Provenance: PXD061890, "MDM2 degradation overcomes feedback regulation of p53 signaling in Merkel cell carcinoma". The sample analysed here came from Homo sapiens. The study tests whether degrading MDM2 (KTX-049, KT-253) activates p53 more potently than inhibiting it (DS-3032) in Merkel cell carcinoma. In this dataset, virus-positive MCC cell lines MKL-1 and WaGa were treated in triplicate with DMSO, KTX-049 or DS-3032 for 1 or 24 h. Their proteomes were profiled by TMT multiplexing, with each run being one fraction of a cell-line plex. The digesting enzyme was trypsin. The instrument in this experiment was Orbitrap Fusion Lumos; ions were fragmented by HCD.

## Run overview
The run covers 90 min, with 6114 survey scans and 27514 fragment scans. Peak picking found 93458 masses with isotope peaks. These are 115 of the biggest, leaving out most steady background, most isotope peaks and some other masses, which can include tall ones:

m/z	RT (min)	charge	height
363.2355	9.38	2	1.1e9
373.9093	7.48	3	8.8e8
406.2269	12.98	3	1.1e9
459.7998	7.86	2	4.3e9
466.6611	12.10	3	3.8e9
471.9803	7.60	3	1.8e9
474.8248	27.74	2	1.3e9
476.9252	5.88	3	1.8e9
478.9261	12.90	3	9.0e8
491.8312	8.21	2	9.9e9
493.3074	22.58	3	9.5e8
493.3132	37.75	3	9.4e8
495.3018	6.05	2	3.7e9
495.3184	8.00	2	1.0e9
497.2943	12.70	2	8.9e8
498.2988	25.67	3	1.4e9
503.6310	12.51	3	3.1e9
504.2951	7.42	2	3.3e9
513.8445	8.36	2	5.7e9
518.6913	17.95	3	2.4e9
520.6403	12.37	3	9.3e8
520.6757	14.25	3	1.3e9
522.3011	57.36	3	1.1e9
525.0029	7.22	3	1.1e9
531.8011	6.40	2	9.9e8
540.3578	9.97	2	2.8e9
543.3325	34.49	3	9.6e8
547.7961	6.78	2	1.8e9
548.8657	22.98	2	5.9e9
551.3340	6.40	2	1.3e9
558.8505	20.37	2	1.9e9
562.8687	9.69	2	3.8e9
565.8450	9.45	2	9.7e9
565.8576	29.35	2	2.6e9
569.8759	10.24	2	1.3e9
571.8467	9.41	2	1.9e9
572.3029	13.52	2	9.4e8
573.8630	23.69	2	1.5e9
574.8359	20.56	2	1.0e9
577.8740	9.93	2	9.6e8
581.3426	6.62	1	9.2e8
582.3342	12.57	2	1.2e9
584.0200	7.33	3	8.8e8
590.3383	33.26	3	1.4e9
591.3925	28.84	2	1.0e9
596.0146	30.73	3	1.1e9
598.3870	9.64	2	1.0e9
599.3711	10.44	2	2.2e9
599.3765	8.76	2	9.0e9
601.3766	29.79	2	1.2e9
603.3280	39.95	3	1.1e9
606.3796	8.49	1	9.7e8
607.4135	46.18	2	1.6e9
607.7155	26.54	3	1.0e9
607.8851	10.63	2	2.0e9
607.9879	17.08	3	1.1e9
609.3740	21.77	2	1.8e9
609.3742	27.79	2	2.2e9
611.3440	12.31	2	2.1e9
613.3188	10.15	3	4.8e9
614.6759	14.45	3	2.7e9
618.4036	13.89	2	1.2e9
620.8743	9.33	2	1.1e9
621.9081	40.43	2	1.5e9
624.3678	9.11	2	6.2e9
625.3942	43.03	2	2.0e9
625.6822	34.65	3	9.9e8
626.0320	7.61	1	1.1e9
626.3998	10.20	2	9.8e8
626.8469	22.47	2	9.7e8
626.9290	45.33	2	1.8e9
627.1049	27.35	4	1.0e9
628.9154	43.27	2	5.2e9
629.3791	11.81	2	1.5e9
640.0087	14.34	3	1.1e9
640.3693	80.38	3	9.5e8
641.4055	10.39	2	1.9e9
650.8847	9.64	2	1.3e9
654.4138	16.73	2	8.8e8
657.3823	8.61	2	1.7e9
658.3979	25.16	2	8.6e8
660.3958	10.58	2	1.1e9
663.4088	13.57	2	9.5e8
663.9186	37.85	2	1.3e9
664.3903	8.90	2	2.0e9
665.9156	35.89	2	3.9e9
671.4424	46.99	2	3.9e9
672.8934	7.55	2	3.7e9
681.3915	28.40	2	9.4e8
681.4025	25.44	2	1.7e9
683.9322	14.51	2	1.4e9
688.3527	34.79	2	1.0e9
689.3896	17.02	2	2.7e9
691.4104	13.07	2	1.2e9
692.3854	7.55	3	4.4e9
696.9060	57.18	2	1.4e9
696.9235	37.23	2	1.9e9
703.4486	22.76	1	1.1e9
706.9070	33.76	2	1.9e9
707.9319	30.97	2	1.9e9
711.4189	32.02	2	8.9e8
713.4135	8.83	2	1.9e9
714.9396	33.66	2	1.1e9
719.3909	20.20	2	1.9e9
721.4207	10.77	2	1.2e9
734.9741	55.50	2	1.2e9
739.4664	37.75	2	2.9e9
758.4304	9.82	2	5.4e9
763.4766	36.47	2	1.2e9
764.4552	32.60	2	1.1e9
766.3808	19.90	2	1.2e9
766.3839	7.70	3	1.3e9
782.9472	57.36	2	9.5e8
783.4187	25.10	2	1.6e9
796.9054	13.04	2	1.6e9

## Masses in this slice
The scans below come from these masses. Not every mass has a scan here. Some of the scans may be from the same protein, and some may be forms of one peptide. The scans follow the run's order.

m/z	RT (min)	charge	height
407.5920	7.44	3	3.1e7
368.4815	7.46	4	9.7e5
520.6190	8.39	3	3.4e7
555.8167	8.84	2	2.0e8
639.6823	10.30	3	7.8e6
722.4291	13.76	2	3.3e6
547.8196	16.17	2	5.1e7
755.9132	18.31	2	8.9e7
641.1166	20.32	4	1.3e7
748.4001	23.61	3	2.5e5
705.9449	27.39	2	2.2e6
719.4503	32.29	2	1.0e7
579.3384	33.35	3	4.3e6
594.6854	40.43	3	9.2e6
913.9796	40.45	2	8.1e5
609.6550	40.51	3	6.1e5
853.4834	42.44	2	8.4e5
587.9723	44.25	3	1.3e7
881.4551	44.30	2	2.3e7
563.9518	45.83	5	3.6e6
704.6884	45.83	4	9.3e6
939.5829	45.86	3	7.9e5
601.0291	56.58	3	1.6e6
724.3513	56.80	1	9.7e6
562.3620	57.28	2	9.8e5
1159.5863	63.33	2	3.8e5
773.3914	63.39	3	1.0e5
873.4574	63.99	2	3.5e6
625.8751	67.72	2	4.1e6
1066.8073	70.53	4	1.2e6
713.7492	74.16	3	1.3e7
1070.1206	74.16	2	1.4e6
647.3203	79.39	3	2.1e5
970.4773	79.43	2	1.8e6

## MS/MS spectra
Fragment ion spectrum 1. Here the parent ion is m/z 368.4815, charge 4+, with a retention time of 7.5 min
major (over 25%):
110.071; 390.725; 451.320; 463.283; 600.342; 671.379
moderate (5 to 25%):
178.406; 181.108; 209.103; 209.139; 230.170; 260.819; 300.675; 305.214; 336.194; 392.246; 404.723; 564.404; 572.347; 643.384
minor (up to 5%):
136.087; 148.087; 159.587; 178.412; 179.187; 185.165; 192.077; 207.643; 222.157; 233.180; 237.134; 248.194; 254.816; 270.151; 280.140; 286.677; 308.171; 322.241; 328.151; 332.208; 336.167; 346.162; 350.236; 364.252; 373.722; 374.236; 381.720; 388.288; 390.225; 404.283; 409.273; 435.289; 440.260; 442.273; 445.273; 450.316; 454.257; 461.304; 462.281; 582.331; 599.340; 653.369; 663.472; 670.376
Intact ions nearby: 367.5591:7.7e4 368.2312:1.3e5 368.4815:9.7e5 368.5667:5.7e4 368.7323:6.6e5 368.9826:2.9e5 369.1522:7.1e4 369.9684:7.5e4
Annotation:
451.320	y1
564.404	y2
663.472	y3
392.246	b1
463.283	b2
600.342	b3
300.675	b3(2+)
671.379	b4
336.194	b4(2+)
404.723	b5(2+)
270.151	b5(3+)
454.257	b6(2+)
445.273	b2-18
582.331	b3-18
653.369	b4-18
364.252	a1
435.289	a2
572.347	a3
643.384	a4
181.108	internal AH-28
209.103	internal AH
209.139	internal HV-28
237.134	internal HV
280.140	internal AHA
308.171	internal AHV
346.162	internal HAH
110.071	imm(H)
305.214	intact tag
Sequences that fit:
#1 [+304.2071]-SAHAHVLK[+304.2071]: 99%

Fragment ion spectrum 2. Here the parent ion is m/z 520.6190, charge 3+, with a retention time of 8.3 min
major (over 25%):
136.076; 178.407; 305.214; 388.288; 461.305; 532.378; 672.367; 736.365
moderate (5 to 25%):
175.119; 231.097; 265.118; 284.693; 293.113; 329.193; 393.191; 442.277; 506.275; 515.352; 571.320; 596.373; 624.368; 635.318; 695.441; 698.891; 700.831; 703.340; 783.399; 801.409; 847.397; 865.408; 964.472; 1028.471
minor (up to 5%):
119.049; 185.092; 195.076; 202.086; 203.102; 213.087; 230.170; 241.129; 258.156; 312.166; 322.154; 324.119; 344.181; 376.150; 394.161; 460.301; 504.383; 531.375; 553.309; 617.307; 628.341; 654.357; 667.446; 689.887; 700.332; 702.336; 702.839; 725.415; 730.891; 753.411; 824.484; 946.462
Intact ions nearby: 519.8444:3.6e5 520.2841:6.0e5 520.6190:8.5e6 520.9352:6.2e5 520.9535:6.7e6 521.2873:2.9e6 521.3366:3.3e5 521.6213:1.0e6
Annotation:
175.119	y1
322.154	y2
393.191	y3
506.275	y4
635.318	y5
736.365	y6
865.408	y7
1028.471	y8
730.891	y9(2+)
532.378	b2
695.441	b3
824.484	b4
258.156	y2-64
329.193	y3-64
442.277	y4-64
571.320	y5-64
617.307	y5-18
672.367	y6-64
801.409	y7-64
847.397	y7-18
964.472	y8-64
698.891	y9-64(2+)
515.352	b2-17
504.383	a2
667.446	a3
344.181	internal TEL
376.150	internal YET-18
394.161	internal YET
725.415	internal K[+304.2071]YE
136.076	imm(Y)
305.214	intact tag
Sequences that fit:
#1 VK[+304.2071]YETELAM[+15.9949]R: 99%

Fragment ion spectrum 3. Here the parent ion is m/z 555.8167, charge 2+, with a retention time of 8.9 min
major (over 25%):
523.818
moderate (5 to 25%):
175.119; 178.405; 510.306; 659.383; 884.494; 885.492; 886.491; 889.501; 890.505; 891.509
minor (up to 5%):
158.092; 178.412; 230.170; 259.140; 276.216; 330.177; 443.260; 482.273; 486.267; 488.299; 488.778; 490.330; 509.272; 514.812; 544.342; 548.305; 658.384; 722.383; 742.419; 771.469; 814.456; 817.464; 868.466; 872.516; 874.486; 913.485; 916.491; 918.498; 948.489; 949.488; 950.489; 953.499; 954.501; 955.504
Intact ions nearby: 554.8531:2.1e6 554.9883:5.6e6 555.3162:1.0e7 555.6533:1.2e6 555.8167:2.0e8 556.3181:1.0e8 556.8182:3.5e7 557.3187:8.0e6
Annotation:
175.119	y1
659.383	y6
509.272	b2
722.383	b4
158.092	y1-17
259.140	y2-17
486.267	y4-17
544.342	b3-64
658.384	b4-64
771.469	b5-64
817.464	b5-18
872.516	b6-64
918.498	b6-18
523.818	precursor-64(2+)
Sequences that fit:
#1 [+304.2071]-M[+15.9949]GVNLTR: 90%

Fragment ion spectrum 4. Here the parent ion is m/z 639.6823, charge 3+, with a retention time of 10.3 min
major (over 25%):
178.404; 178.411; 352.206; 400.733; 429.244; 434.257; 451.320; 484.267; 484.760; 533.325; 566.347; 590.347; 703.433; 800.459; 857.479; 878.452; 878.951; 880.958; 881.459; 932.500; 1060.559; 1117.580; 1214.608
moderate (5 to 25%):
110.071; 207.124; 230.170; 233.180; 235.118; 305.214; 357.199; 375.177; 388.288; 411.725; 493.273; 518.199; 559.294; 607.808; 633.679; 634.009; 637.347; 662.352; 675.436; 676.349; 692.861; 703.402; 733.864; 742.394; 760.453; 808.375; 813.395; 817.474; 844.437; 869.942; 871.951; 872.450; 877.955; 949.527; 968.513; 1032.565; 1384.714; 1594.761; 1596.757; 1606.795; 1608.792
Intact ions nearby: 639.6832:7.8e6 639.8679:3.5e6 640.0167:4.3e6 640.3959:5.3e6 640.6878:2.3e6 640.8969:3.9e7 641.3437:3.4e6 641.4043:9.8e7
Annotation:
451.320	y1
566.347	y2
703.402	y3
352.206	y3(2+)
800.459	y4
400.733	y4(2+)
857.479	y5
429.244	y5(2+)
493.273	y6(2+)
1214.608	y9
607.808	y9(2+)
1384.714	y11
692.861	y11(2+)
742.394	y12(2+)
434.257	b1
533.325	b2
590.347	b3
703.433	b4
760.453	b5
817.474	b6
932.500	b7
1060.559	b8
1117.580	b9
676.349	b11(2+)
733.864	b12(2+)
968.513	y6-17
484.267	y6-18(2+)
484.760	y6-17(2+)
675.436	a4
1032.565	a8
633.679	precursor-18(3+)
634.009	precursor-17(3+)
207.124	internal PH-28
235.118	internal PH
110.071	imm(H)
305.214	intact tag
Sequences that fit:
#1 [+304.2071]-EVGIGGDQGPHDK[+304.2071]: 99%

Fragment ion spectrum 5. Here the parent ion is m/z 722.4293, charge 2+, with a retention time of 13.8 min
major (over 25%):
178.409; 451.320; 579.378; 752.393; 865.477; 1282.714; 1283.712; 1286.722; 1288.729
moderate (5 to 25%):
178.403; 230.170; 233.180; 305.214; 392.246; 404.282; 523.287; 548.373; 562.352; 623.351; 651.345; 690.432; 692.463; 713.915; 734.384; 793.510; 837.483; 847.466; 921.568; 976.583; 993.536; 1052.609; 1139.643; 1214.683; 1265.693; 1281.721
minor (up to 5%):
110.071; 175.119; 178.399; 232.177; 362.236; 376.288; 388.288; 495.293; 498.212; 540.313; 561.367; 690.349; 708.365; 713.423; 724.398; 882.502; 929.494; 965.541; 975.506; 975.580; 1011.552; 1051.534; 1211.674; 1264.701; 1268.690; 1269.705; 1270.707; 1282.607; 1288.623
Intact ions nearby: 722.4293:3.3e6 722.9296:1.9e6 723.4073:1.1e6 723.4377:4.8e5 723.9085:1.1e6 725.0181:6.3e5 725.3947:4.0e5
Annotation:
451.320	y1
579.378	y2
692.463	y3
793.510	y4
921.568	y5
1052.609	y6
392.246	b1
523.287	b2
651.345	b3
752.393	b4
865.477	b5
993.536	b6
561.367	y2-18
562.352	y2-17
734.384	b4-18
847.466	b5-18
495.293	a2
623.351	a3
724.398	a4
837.483	a5
965.541	a6
713.423	precursor-18(2+)
713.915	precursor-17(2+)
305.214	intact tag
Sequences that fit:
#1 [+304.2071]-SMQTIQK[+304.2071]: 99%

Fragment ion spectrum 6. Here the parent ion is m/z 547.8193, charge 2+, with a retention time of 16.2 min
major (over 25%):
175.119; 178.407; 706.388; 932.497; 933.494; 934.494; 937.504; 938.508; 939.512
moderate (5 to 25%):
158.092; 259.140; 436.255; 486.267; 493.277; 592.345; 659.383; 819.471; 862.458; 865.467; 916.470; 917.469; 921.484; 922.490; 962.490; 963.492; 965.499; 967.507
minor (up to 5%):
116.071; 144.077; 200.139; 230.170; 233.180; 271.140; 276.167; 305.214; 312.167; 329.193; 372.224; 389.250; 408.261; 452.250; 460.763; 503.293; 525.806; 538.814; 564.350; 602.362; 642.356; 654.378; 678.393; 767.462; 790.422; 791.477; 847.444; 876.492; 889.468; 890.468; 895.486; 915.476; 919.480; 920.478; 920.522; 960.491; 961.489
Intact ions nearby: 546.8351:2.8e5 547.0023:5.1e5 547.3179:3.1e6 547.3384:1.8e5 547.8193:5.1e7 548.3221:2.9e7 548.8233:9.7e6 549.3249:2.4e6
Relative to scan 3, this peptide measures about 15.99 Da lighter. The peaks in common include that scan's y1 and y6. Moved by the same mass: that scan's b2 to 493.277, b4 to 706.388.
Annotation:
175.119	y1
276.167	y2
389.250	y3
503.293	y4
602.362	y5
659.383	y6
436.255	b1
493.277	b2
592.345	b3
706.388	b4
819.471	b5
920.522	b6
158.092	y1-17
259.140	y2-17
372.224	y3-17
486.267	y4-17
642.356	y6-17
408.261	a1
564.350	a3
678.393	a4
791.477	a5
538.814	precursor-18(2+)
271.140	internal GVN
305.214	intact tag
Sequences that fit:
#1 [+304.2071]-MGVNLTR: 99%

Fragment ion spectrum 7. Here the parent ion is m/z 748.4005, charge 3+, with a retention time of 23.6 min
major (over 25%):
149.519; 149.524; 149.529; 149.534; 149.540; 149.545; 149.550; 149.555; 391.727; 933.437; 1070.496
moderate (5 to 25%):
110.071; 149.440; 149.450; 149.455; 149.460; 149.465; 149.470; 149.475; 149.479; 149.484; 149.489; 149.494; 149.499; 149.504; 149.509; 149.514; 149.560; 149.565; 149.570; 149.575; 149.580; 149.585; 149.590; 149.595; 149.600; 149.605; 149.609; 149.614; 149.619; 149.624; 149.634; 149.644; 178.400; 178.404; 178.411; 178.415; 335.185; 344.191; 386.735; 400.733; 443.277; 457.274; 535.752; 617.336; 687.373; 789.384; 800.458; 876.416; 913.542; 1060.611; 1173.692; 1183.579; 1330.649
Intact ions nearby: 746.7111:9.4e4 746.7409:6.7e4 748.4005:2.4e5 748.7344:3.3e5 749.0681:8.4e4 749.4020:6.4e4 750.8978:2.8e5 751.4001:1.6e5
Annotation:
617.336	y6
789.384	y8
876.416	y9
933.437	y10
1070.496	y11
535.752	y11(2+)
1183.579	y12
1330.649	y13
687.373	b4
344.191	b4(2+)
800.458	b5
400.733	b5(2+)
913.542	b6
457.274	b6(2+)
1060.611	b7
1173.692	b8
335.185	b4-18(2+)
391.727	b5-18(2+)
110.071	imm(H)
Sequences that fit:
#1 [+304.2071]-HSASLIFLHGSGDSGQGLR: 99%

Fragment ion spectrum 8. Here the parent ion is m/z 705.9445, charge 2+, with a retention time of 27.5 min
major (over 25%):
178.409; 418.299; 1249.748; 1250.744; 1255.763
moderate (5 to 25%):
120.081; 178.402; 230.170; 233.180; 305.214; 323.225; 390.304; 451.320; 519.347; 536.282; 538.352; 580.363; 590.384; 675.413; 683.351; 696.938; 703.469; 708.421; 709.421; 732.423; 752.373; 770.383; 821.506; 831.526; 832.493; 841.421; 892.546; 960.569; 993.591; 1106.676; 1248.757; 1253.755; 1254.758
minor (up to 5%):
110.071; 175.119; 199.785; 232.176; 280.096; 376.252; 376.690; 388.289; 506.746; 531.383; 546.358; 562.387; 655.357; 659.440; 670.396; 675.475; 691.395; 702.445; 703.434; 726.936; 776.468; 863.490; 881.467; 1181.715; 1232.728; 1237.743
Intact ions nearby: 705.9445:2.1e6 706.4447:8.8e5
Annotation:
451.320	y1
580.363	y2
708.421	y3
821.506	y4
892.546	y5
993.591	y6
418.299	b1
519.347	b2
590.384	b3
703.469	b4
831.526	b5
960.569	b6
691.395	y3-17
390.304	a1
562.387	a3
675.475	a4
696.938	precursor-18(2+)
305.214	intact tag
Sequences that fit:
#1 [+304.2071]-LTALQEK[+304.2071]: 99%

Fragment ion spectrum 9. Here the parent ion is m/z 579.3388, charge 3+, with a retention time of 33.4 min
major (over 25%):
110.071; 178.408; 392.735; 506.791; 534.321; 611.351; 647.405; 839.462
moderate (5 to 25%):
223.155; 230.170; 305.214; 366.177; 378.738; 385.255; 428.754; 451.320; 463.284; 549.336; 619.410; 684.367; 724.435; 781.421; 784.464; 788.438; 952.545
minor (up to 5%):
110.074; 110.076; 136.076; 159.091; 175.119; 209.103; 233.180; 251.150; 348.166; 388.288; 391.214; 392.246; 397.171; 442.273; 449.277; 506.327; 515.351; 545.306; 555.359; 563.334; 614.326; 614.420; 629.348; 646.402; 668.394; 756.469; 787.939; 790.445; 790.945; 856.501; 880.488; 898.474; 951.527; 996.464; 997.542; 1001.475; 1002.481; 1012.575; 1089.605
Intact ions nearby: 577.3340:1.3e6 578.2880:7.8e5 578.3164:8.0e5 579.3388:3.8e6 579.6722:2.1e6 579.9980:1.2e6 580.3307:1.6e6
Annotation:
451.320	y1
611.351	y2
724.435	y3
839.462	y4
952.545	y5
1089.605	y6
545.306	y6(2+)
392.246	b1
463.284	b2
534.321	b3
647.405	b4
784.464	b5
392.735	b5(2+)
449.277	b6(2+)
1012.575	b7
506.791	b7(2+)
563.334	b8(2+)
506.327	a3
619.410	a4
756.469	a5
223.155	internal LH-28
251.150	internal LH
366.177	internal HID
110.071	imm(H)
305.214	intact tag
Sequences that fit:
#1 [+304.2071]-SAALHIDLC[+57.0215]K[+304.2071]: 99%

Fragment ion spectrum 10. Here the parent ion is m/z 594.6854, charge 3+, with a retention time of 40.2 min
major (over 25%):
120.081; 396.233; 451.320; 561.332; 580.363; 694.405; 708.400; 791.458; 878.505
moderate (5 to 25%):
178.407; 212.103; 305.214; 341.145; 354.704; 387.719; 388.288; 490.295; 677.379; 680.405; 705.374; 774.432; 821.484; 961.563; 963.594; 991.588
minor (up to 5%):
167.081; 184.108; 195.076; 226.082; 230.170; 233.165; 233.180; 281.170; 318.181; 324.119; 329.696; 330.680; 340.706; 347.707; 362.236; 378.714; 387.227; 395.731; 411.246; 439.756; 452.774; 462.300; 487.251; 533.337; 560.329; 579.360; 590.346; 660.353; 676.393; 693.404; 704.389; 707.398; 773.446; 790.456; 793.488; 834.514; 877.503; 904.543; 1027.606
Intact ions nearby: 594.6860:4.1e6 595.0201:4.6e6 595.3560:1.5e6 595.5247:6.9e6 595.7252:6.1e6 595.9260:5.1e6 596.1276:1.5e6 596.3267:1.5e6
Annotation:
451.320	y1
580.363	y2
694.405	y3
347.707	y3(2+)
791.458	y4
396.233	y4(2+)
904.543	y5
452.774	y5(2+)
961.563	y6
362.236	b1
490.295	b2
561.332	b3
708.400	b4
821.484	b5
878.505	b6
991.588	b7
676.393	y3-18
677.379	y3-17
773.446	y4-18
774.432	y4-17
387.227	y4-18(2+)
387.719	y4-17(2+)
462.300	a2
533.337	a3
680.405	a4
793.488	a5
963.594	a7
184.108	internal PN-28
212.103	internal PN
318.181	internal FIG
341.145	internal PNE
120.081	imm(F)
305.214	intact tag
Sequences that fit:
#1 [+304.2071]-GQAFIGLPNEK[+304.2071]: 99%

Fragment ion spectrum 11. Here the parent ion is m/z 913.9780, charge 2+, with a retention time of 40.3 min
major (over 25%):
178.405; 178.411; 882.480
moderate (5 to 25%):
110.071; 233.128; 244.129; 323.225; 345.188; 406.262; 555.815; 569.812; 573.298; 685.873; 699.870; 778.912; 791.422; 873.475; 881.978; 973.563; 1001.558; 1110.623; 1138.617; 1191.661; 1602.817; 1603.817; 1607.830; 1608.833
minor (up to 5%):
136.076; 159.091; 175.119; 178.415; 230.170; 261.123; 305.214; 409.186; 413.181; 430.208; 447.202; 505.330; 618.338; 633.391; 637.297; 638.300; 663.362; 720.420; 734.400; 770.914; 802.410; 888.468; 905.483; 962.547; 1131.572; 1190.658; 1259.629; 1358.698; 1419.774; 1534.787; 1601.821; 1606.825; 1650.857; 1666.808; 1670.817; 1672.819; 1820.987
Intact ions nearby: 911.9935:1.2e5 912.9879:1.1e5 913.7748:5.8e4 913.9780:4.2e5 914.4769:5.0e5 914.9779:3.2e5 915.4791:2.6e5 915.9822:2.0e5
Annotation:
175.119	y1
409.186	y3
637.297	y5
406.262	b1
505.330	b2
633.391	b3
720.420	b4
962.547	b6
1190.658	b8
345.188	y3-64
573.298	y5-64
881.978	precursor-64(2+)
305.214	intact tag
Sequences that fit:
#1 [+304.2071]-TVQSLEIDLDSM[+15.9949]R: 90%

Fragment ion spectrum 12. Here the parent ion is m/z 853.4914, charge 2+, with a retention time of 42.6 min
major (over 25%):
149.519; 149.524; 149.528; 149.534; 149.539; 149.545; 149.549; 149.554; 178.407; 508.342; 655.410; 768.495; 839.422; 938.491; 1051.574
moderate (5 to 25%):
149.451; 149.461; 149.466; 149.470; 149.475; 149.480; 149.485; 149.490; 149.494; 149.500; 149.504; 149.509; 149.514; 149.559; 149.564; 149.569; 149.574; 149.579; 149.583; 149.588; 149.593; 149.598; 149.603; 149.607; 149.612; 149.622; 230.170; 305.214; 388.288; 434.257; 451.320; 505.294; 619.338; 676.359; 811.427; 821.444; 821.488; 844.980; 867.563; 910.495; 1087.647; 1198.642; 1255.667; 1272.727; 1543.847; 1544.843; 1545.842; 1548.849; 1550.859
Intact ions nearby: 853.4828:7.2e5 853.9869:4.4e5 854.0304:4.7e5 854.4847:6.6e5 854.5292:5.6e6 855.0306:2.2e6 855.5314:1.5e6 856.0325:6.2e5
Annotation:
451.320	y1
508.342	y2
655.410	y3
768.495	y4
867.563	y5
1087.647	y7
1272.727	y9
434.257	b1
505.294	b2
619.338	b3
676.359	b4
839.422	b5
938.491	b6
1051.574	b7
1198.642	b8
1255.667	b9
811.427	a5
910.495	a6
844.980	precursor-17(2+)
305.214	intact tag
Sequences that fit:
#1 [+304.2071]-EANGYVLFGK[+304.2071]: 99%

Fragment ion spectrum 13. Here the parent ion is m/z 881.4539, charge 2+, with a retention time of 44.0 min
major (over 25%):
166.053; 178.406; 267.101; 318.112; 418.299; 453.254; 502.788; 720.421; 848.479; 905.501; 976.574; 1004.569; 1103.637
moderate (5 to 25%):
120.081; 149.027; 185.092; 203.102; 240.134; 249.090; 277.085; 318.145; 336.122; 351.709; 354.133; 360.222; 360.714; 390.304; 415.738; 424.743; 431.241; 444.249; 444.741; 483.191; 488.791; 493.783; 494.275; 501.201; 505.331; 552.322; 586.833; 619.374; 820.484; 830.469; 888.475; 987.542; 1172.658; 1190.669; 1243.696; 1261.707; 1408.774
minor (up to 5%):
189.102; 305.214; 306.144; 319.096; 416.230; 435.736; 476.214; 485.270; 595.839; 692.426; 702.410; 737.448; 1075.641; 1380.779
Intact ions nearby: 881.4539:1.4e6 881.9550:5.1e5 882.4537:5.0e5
Annotation:
166.053	y1
267.101	y2
354.133	y3
501.201	y4
418.299	b1
505.331	b2
619.374	b3
720.421	b4
848.479	b5
905.501	b6
1004.569	b7
1103.637	b8
1190.669	b9
1261.707	b10
1408.774	b11
203.102	y2-64
249.090	y2-18
336.122	y3-18
483.191	y4-18
702.410	b4-18
830.469	b5-18
888.475	b6-17
987.542	b7-17
1172.658	b9-18
1243.696	b10-18
390.304	a1
692.426	a4
820.484	a5
976.574	a7
1075.641	a8
1380.779	a11
306.144	internal SAF
120.081	imm(F)
305.214	intact tag
Sequences that fit:
#1 [+304.2071]-LSNTQGVVSAFSTM[+15.9949]: 99%

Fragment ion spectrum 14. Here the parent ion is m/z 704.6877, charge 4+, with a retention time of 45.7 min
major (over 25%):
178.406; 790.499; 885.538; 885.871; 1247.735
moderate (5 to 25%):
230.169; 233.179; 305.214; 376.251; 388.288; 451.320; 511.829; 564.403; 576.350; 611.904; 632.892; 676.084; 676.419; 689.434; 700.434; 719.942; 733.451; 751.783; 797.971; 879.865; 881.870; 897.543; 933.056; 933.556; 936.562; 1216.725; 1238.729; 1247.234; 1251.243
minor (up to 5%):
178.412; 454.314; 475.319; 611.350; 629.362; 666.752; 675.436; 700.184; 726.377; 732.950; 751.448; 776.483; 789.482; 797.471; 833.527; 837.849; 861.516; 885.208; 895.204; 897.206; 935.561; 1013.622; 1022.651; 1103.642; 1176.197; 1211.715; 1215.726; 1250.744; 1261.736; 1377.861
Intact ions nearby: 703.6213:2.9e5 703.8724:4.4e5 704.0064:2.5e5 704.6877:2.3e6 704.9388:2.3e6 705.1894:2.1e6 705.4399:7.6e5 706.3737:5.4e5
Annotation:
451.320	y1
564.403	y2
790.499	y4
611.904	y5(2+)
676.419	y6(2+)
719.942	y7(2+)
776.483	y8(2+)
897.543	y10(2+)
376.251	b1
475.319	b2
454.314	b3(2+)
1022.651	b4
511.829	b4(2+)
576.350	b5(2+)
632.892	b6(2+)
1377.861	b7
689.434	b7(2+)
732.950	b8(2+)
797.471	b9(2+)
1013.622	b10(2+)
676.084	b10(3+)
751.448	b12(3+)
675.436	y3-18
700.184	precursor-18(4+)
700.434	precursor-17(4+)
305.214	intact tag
733.451	b8(2+) isotope
751.783	b12(3+) isotope
797.971	b9(2+) isotope
Sequences that fit:
#1 [+304.2071]-AVK[+304.2071]DELLSEK[+304.2071]PEIK[+304.2071]: 99%

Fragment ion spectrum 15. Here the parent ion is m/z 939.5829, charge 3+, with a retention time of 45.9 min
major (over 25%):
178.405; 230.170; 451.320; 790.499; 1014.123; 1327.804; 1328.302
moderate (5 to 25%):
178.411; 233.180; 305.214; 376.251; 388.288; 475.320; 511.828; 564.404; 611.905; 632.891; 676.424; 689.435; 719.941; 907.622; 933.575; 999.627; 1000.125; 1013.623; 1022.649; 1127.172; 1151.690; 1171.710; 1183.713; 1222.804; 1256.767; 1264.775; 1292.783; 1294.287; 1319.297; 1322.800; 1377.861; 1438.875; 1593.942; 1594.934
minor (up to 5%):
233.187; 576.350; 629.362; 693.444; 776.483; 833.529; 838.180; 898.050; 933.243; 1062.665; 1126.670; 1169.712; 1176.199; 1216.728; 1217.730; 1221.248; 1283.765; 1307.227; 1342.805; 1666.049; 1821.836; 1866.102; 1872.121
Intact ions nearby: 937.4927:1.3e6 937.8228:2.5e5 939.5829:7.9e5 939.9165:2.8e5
Annotation:
451.320	y1
564.404	y2
693.444	y3
790.499	y4
1222.804	y5
611.905	y5(2+)
676.424	y6(2+)
1438.875	y7
719.941	y7(2+)
776.483	y8(2+)
376.251	b1
475.320	b2
907.622	b3
1022.649	b4
511.828	b4(2+)
1151.690	b5
576.350	b5(2+)
1264.775	b6
632.891	b6(2+)
1377.861	b7
689.435	b7(2+)
1593.942	b9
1013.623	b10(2+)
1126.670	b12(2+)
933.243	precursor-18(3+)
933.575	precursor-17(3+)
305.214	intact tag
1014.123	b10(2+) isotope
1127.172	b12(2+) isotope
1594.934	b9 isotope
Sequences that fit:
#1 [+304.2071]-AVK[+304.2071]DELLSEK[+304.2071]PEIK[+304.2071] isolated at M+1: 99%

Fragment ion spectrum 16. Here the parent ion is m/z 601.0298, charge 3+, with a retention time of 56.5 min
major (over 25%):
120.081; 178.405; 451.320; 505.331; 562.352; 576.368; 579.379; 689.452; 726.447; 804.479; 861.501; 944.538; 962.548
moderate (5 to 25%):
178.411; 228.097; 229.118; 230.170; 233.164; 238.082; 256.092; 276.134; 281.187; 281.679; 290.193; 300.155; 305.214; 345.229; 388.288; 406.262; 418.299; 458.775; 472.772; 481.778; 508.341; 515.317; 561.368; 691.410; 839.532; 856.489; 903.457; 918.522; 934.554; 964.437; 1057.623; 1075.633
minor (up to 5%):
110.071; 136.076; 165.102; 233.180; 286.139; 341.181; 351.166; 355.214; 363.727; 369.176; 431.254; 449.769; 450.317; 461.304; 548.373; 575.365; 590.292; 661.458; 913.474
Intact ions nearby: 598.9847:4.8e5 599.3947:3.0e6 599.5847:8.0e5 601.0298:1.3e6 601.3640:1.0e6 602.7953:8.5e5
Annotation:
451.320	y1
579.379	y2
290.193	y2(2+)
726.447	y3
363.727	y3(2+)
839.532	y4
406.262	b1
505.331	b2
576.368	b3
689.452	b4
804.479	b5
861.501	b6
962.548	b7
1075.633	b8
561.368	y2-18
562.352	y2-17
281.679	y2-17(2+)
355.214	y3-17(2+)
944.538	b7-18
1057.623	b8-18
548.373	a3
661.458	a4
934.554	a7
229.118	internal LD
276.134	internal FQ
286.139	internal LDG
300.155	internal ALD
120.081	imm(F)
305.214	intact tag
Sequences that fit:
#1 [+304.2071]-TVALDGTLFQK[+304.2071]: 99%

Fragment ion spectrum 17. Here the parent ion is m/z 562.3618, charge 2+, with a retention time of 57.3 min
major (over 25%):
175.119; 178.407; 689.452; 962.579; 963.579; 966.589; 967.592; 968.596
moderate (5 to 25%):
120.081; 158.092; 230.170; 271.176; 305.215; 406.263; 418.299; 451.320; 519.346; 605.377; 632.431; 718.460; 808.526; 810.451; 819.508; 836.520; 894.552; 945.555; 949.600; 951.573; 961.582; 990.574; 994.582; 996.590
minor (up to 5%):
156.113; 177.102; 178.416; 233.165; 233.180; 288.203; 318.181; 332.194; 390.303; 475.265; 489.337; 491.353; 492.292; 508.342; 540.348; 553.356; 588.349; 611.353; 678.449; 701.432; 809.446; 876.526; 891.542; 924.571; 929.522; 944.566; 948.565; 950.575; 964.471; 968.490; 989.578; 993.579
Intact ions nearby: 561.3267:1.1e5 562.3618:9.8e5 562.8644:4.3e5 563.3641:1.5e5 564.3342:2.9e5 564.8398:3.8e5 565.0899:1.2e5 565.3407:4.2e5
Annotation:
175.119	y1
288.203	y2
492.292	y4
605.377	y5
718.460	y6
406.263	b1
519.346	b2
632.431	b3
689.452	b4
836.520	b5
949.600	b6
158.092	y1-17
271.176	y2-17
475.265	y4-17
588.349	y5-17
701.432	y6-17
491.353	a2
808.526	a5
553.356	precursor-18(2+)
318.181	internal IGF
120.081	imm(F)
305.215	intact tag
Sequences that fit:
#1 [+304.2071]-TLIGFLR: 99%

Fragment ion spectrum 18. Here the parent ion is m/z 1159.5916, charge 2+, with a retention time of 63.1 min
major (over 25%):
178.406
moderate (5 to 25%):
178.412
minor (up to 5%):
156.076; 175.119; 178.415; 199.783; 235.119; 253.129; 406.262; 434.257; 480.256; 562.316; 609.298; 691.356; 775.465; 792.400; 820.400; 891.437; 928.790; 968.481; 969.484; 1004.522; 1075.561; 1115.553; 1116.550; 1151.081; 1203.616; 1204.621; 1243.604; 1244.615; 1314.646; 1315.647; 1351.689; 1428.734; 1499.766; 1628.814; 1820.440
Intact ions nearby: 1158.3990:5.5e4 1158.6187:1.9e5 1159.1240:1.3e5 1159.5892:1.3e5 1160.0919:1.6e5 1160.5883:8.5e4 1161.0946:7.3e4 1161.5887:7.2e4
Annotation:
175.119	y1
480.256	y4
609.298	y5
968.481	y8
1115.553	y9
1243.604	y10
1314.646	y11
434.257	b1
562.316	b2
691.356	b3
820.400	b4
891.437	b5
1004.522	b6
1075.561	b7
1203.616	b8
406.262	a1
792.400	a4
969.484	y8 isotope
1315.647	y11 isotope
Sequences that fit:
#1 [+304.2071]-EQEEAIAQFPYVEFTGR: 99%

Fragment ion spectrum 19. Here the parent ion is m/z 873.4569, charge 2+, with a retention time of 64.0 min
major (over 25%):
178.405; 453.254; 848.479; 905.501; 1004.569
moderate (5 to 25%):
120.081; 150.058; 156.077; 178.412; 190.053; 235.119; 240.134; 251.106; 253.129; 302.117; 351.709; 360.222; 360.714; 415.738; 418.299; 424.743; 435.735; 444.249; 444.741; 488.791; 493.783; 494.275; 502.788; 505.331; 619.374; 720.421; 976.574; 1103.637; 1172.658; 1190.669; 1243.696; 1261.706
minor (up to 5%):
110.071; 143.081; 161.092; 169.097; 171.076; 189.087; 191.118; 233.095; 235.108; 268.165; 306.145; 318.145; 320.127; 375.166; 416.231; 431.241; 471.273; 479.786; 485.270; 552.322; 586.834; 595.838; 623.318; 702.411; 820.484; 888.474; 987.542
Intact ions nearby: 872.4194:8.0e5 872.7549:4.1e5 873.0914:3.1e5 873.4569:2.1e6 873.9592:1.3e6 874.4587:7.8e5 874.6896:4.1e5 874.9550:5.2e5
Compared with scan 13, this peptide measures about 15.99 Da lighter. Shared peaks include scan 13's b3, b4, b5, b6, b7, b8, b9 and b10. Shifted by that mass: that scan's y1 to 150.058, y2 to 251.106.
Annotation:
150.058	y1
251.106	y2
418.299	b1
505.331	b2
619.374	b3
720.421	b4
848.479	b5
905.501	b6
1004.569	b7
1103.637	b8
1190.669	b9
1261.706	b10
233.095	y2-18
320.127	y3-18
702.411	b4-18
888.474	b6-17
987.542	b7-17
1172.658	b9-18
1243.696	b10-18
820.484	a5
976.574	a7
161.092	internal ST-28
171.076	internal ST-18
189.087	internal ST
235.108	internal FS
306.145	internal SAF
120.081	imm(F)
Sequences that fit:
#1 [+304.2071]-LSNTQGVVSAFSTM: 99%

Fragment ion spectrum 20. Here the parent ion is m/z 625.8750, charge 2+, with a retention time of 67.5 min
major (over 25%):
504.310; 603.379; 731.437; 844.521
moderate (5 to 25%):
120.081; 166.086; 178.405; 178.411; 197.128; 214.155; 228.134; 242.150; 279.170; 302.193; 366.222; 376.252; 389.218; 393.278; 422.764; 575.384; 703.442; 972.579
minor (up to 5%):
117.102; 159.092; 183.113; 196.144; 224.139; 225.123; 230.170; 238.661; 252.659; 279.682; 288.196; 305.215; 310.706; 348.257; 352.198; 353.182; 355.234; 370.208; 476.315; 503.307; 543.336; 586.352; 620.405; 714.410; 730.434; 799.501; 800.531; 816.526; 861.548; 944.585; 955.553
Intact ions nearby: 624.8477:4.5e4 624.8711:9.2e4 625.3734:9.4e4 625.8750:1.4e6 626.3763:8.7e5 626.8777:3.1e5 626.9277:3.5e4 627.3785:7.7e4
Annotation:
166.086	y1
279.170	y2
376.252	b1
504.310	b2
603.379	b3
731.437	b4
844.521	b5
972.579	b6
389.218	y3-18
586.352	b3-17
714.410	b4-17
955.553	b6-17
348.257	a1
476.315	a2
575.384	a3
703.442	a4
816.526	a5
944.585	a6
214.155	internal QL-28
228.134	internal QV
242.150	internal QL
355.234	internal LQL
370.208	internal QLQ
120.081	imm(F)
305.215	intact tag
Sequences that fit:
#1 [+304.2071]-AQVQLQLF: 99%

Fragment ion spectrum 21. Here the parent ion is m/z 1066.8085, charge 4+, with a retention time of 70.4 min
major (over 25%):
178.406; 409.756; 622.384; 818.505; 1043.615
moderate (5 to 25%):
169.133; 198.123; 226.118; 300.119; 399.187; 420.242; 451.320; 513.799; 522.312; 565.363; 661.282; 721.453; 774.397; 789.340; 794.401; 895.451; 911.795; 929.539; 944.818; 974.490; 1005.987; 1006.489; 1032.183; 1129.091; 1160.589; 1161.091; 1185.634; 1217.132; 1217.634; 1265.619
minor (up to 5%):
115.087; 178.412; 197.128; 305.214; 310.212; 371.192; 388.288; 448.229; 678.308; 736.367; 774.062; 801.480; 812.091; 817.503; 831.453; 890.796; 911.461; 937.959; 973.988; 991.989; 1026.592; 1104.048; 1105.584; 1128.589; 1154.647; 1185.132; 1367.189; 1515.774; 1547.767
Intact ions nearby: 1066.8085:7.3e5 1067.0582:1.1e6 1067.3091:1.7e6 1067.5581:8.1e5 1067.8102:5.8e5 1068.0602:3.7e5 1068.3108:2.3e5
Annotation:
451.320	y1
565.363	y2
622.384	y3
721.453	y4
818.505	y5
409.756	y5(2+)
1043.615	y7
522.312	y7(2+)
420.242	b1
794.401	b4
895.451	b5
1105.584	b7
1265.619	b8
1005.987	b15(2+)
1104.048	b17(2+)
736.367	b17(3+)
1160.589	b18(2+)
774.062	b18(3+)
1217.132	b19(2+)
911.461	b22(3+)
801.480	y5-17
929.539	y6-17
1026.592	y7-17
513.799	y7-17(2+)
1154.647	y8-17
831.453	b5-64
974.490	b6-18
169.133	internal PV-28
197.128	internal PV
198.123	internal QP-28
226.118	internal QP
300.119	internal PSD
310.212	internal PVL
399.187	internal PSDV
661.282	internal PSDVFD
305.214	intact tag
774.397	b18(3+) isotope
1006.489	b15(2+) isotope
1161.091	b18(2+) isotope
1217.634	b19(2+) isotope
Sequences that fit:
#1 [+304.2071]-DM[+15.9949]LNTPLC[+57.0215]PSHSSLHPVLLPSDVFDQPQPVGNK[+304.2071]: 99%

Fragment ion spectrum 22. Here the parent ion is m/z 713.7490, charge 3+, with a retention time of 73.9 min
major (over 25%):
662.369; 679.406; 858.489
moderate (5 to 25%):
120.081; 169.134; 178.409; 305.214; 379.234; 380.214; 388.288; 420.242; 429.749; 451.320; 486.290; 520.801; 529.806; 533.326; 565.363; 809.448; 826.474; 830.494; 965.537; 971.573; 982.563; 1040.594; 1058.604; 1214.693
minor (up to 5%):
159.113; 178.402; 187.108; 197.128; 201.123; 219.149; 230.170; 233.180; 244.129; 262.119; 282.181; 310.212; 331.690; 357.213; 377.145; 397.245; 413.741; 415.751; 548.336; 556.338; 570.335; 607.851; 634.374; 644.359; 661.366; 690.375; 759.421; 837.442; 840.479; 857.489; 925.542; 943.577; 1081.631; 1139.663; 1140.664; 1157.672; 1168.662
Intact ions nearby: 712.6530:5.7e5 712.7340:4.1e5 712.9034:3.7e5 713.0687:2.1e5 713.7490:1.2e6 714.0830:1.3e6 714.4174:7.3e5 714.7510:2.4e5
Annotation:
451.320	y1
565.363	y2
679.406	y3
826.474	y4
413.741	y4(2+)
925.542	y5
982.563	y6
1081.631	y7
1168.662	y8
420.242	b1
533.326	b2
662.369	b3
759.421	b4
858.489	b5
971.573	b6
1058.604	b7
1157.672	b8
1214.693	b9
548.336	y2-17
331.690	y3-17(2+)
809.448	y4-17
965.537	y6-17
644.359	b3-18
840.479	b5-18
1040.594	b7-18
1139.663	b8-18
634.374	a3
830.494	a5
943.577	a6
159.113	internal SV-28
169.134	internal PV-28
187.108	internal SV
197.128	internal PV
201.123	internal LS
244.129	internal SVG
262.119	internal FN
310.212	internal PVL
357.213	internal LSVG
397.245	internal PVLS
120.081	imm(F)
305.214	intact tag
1140.664	b8-18 isotope
Sequences that fit:
#1 [+304.2071]-DLEPVLSVGVFNNK[+304.2071]: 99%

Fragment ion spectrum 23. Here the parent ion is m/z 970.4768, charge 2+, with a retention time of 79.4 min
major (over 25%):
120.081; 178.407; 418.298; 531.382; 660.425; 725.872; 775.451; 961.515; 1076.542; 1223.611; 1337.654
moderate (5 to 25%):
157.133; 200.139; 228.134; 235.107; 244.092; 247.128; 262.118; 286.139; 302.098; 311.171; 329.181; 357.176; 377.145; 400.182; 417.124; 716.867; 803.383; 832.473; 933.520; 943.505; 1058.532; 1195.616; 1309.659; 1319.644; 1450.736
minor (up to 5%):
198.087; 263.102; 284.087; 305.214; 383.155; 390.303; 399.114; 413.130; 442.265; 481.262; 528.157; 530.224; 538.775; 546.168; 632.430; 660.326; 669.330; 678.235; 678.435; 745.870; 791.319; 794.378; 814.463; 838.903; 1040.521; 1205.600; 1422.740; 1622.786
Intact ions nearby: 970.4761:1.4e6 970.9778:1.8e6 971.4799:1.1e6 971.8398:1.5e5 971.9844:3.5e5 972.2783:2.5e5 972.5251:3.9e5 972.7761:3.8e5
Annotation:
247.128	y2
418.298	b1
531.382	b2
660.425	b3
775.451	b4
832.473	b5
961.515	b6
1076.542	b7
1223.611	b8
1337.654	b9
1450.736	b10
1622.786	b12
814.463	b5-18
943.505	b6-18
1058.532	b7-18
1205.600	b8-18
1319.644	b9-18
390.303	a1
632.430	a3
933.520	a6
1195.616	a8
1309.659	a9
1422.740	a10
200.139	internal NL-28
228.134	internal NL
235.107	internal DF-28
244.092	internal GDA
262.118	internal FN
263.102	internal DF
284.087	internal EDG-18
286.139	internal LGD
302.098	internal EDG
357.176	internal LGDA
377.145	internal DFN
400.182	internal NLGD
417.124	internal DGED
120.081	imm(F)
305.214	intact tag
Sequences that fit:
#1 [+304.2071]-LLEDGEDFNLGDALD: 99%

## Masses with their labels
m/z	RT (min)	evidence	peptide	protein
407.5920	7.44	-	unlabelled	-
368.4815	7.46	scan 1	[+304.2071]-SAHAHVLK[+304.2071]	RFX5
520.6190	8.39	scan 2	VK[+304.2071]YETELAM[+15.9949]R	KRT18 (or a close relative)
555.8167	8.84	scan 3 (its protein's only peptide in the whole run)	[+304.2071]-M[+15.9949]GVNLTR	PYCR2 (rests on one peptide)
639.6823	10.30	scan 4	[+304.2071]-EVGIGGDQGPHDK[+304.2071]	RFX5
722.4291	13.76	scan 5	[+304.2071]-SMQTIQK[+304.2071]	KRT18 (or a close relative)
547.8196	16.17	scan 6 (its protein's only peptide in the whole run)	[+304.2071]-MGVNLTR	PYCR2 (rests on one peptide)
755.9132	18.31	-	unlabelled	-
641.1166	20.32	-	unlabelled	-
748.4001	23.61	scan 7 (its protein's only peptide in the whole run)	[+304.2071]-HSASLIFLHGSGDSGQGLR	LYPLAL1 (rests on one peptide)
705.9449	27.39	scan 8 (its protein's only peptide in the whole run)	[+304.2071]-LTALQEK[+304.2071]	SLMAP (rests on one peptide)
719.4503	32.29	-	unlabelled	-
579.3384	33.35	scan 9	[+304.2071]-SAALHIDLC[+57.0215]K[+304.2071]	INTS4
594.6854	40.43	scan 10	[+304.2071]-GQAFIGLPNEK[+304.2071]	RNPC3
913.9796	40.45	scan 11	[+304.2071]-TVQSLEIDLDSM[+15.9949]R	KRT18 (or a close relative)
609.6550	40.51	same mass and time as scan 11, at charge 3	[+304.2071]-TVQSLEIDLDSM[+15.9949]R	KRT18 (or a close relative)
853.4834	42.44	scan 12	[+304.2071]-EANGYVLFGK[+304.2071]	RNPC3
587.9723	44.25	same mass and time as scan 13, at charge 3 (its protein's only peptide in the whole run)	[+304.2071]-LSNTQGVVSAFSTM[+15.9949]	ATP5PO (rests on one peptide)
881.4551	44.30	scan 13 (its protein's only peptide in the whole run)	[+304.2071]-LSNTQGVVSAFSTM[+15.9949]	ATP5PO (rests on one peptide)
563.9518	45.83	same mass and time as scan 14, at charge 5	[+304.2071]-AVK[+304.2071]DELLSEK[+304.2071]PEIK[+304.2071]	NFIB
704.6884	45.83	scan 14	[+304.2071]-AVK[+304.2071]DELLSEK[+304.2071]PEIK[+304.2071]	NFIB
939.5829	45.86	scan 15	[+304.2071]-AVK[+304.2071]DELLSEK[+304.2071]PEIK[+304.2071] isolated at M+1	NFIB
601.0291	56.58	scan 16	[+304.2071]-TVALDGTLFQK[+304.2071]	SMC1A
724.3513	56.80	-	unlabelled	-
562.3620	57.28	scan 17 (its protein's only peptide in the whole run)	[+304.2071]-TLIGFLR	LSM1 (rests on one peptide)
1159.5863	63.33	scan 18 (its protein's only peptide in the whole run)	[+304.2071]-EQEEAIAQFPYVEFTGR	TMEM106C (rests on one peptide)
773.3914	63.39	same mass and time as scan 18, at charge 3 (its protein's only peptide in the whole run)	[+304.2071]-EQEEAIAQFPYVEFTGR	TMEM106C (rests on one peptide)
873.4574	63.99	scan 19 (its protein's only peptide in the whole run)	[+304.2071]-LSNTQGVVSAFSTM	ATP5PO (rests on one peptide)
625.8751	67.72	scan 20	[+304.2071]-AQVQLQLF	SMC1A
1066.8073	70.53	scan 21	[+304.2071]-DM[+15.9949]LNTPLC[+57.0215]PSHSSLHPVLLPSDVFDQPQPVGNK[+304.2071]	RNPC3
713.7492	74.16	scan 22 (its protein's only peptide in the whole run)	[+304.2071]-DLEPVLSVGVFNNK[+304.2071]	TOR1B (rests on one peptide)
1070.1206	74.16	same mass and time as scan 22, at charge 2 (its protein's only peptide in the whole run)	[+304.2071]-DLEPVLSVGVFNNK[+304.2071]	TOR1B (rests on one peptide)
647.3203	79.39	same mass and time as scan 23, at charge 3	[+304.2071]-LLEDGEDFNLGDALD	KRT18 (or a close relative)
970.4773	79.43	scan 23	[+304.2071]-LLEDGEDFNLGDALD	KRT18 (or a close relative)

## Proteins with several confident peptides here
- Scans 1 and 4: 2 peptides of DNA-binding protein RFX5 (RFX5, P48382). These scans cover residues 240-247 and 416-428 of its 616 residues.
- Scans 2, 5, 11 and 23: 4 peptides of Keratin, type I cytoskeletal 18 (KRT18, P05783). These scans cover residues 166-175, 302-314, 383-397 and 401-407 of its 430 residues.
- Scans 10, 12 and 21: 3 peptides of RNA-binding region-containing protein 3 (RNPC3, Q96LT9). These scans cover residues 287-319, 467-477 and 485-494 of its 517 residues.
- Scans 16 and 20: 2 peptides of Structural maintenance of chromosomes protein 1A (SMC1A, Q14683). These scans cover residues 219-226 and 638-648 of its 1233 residues.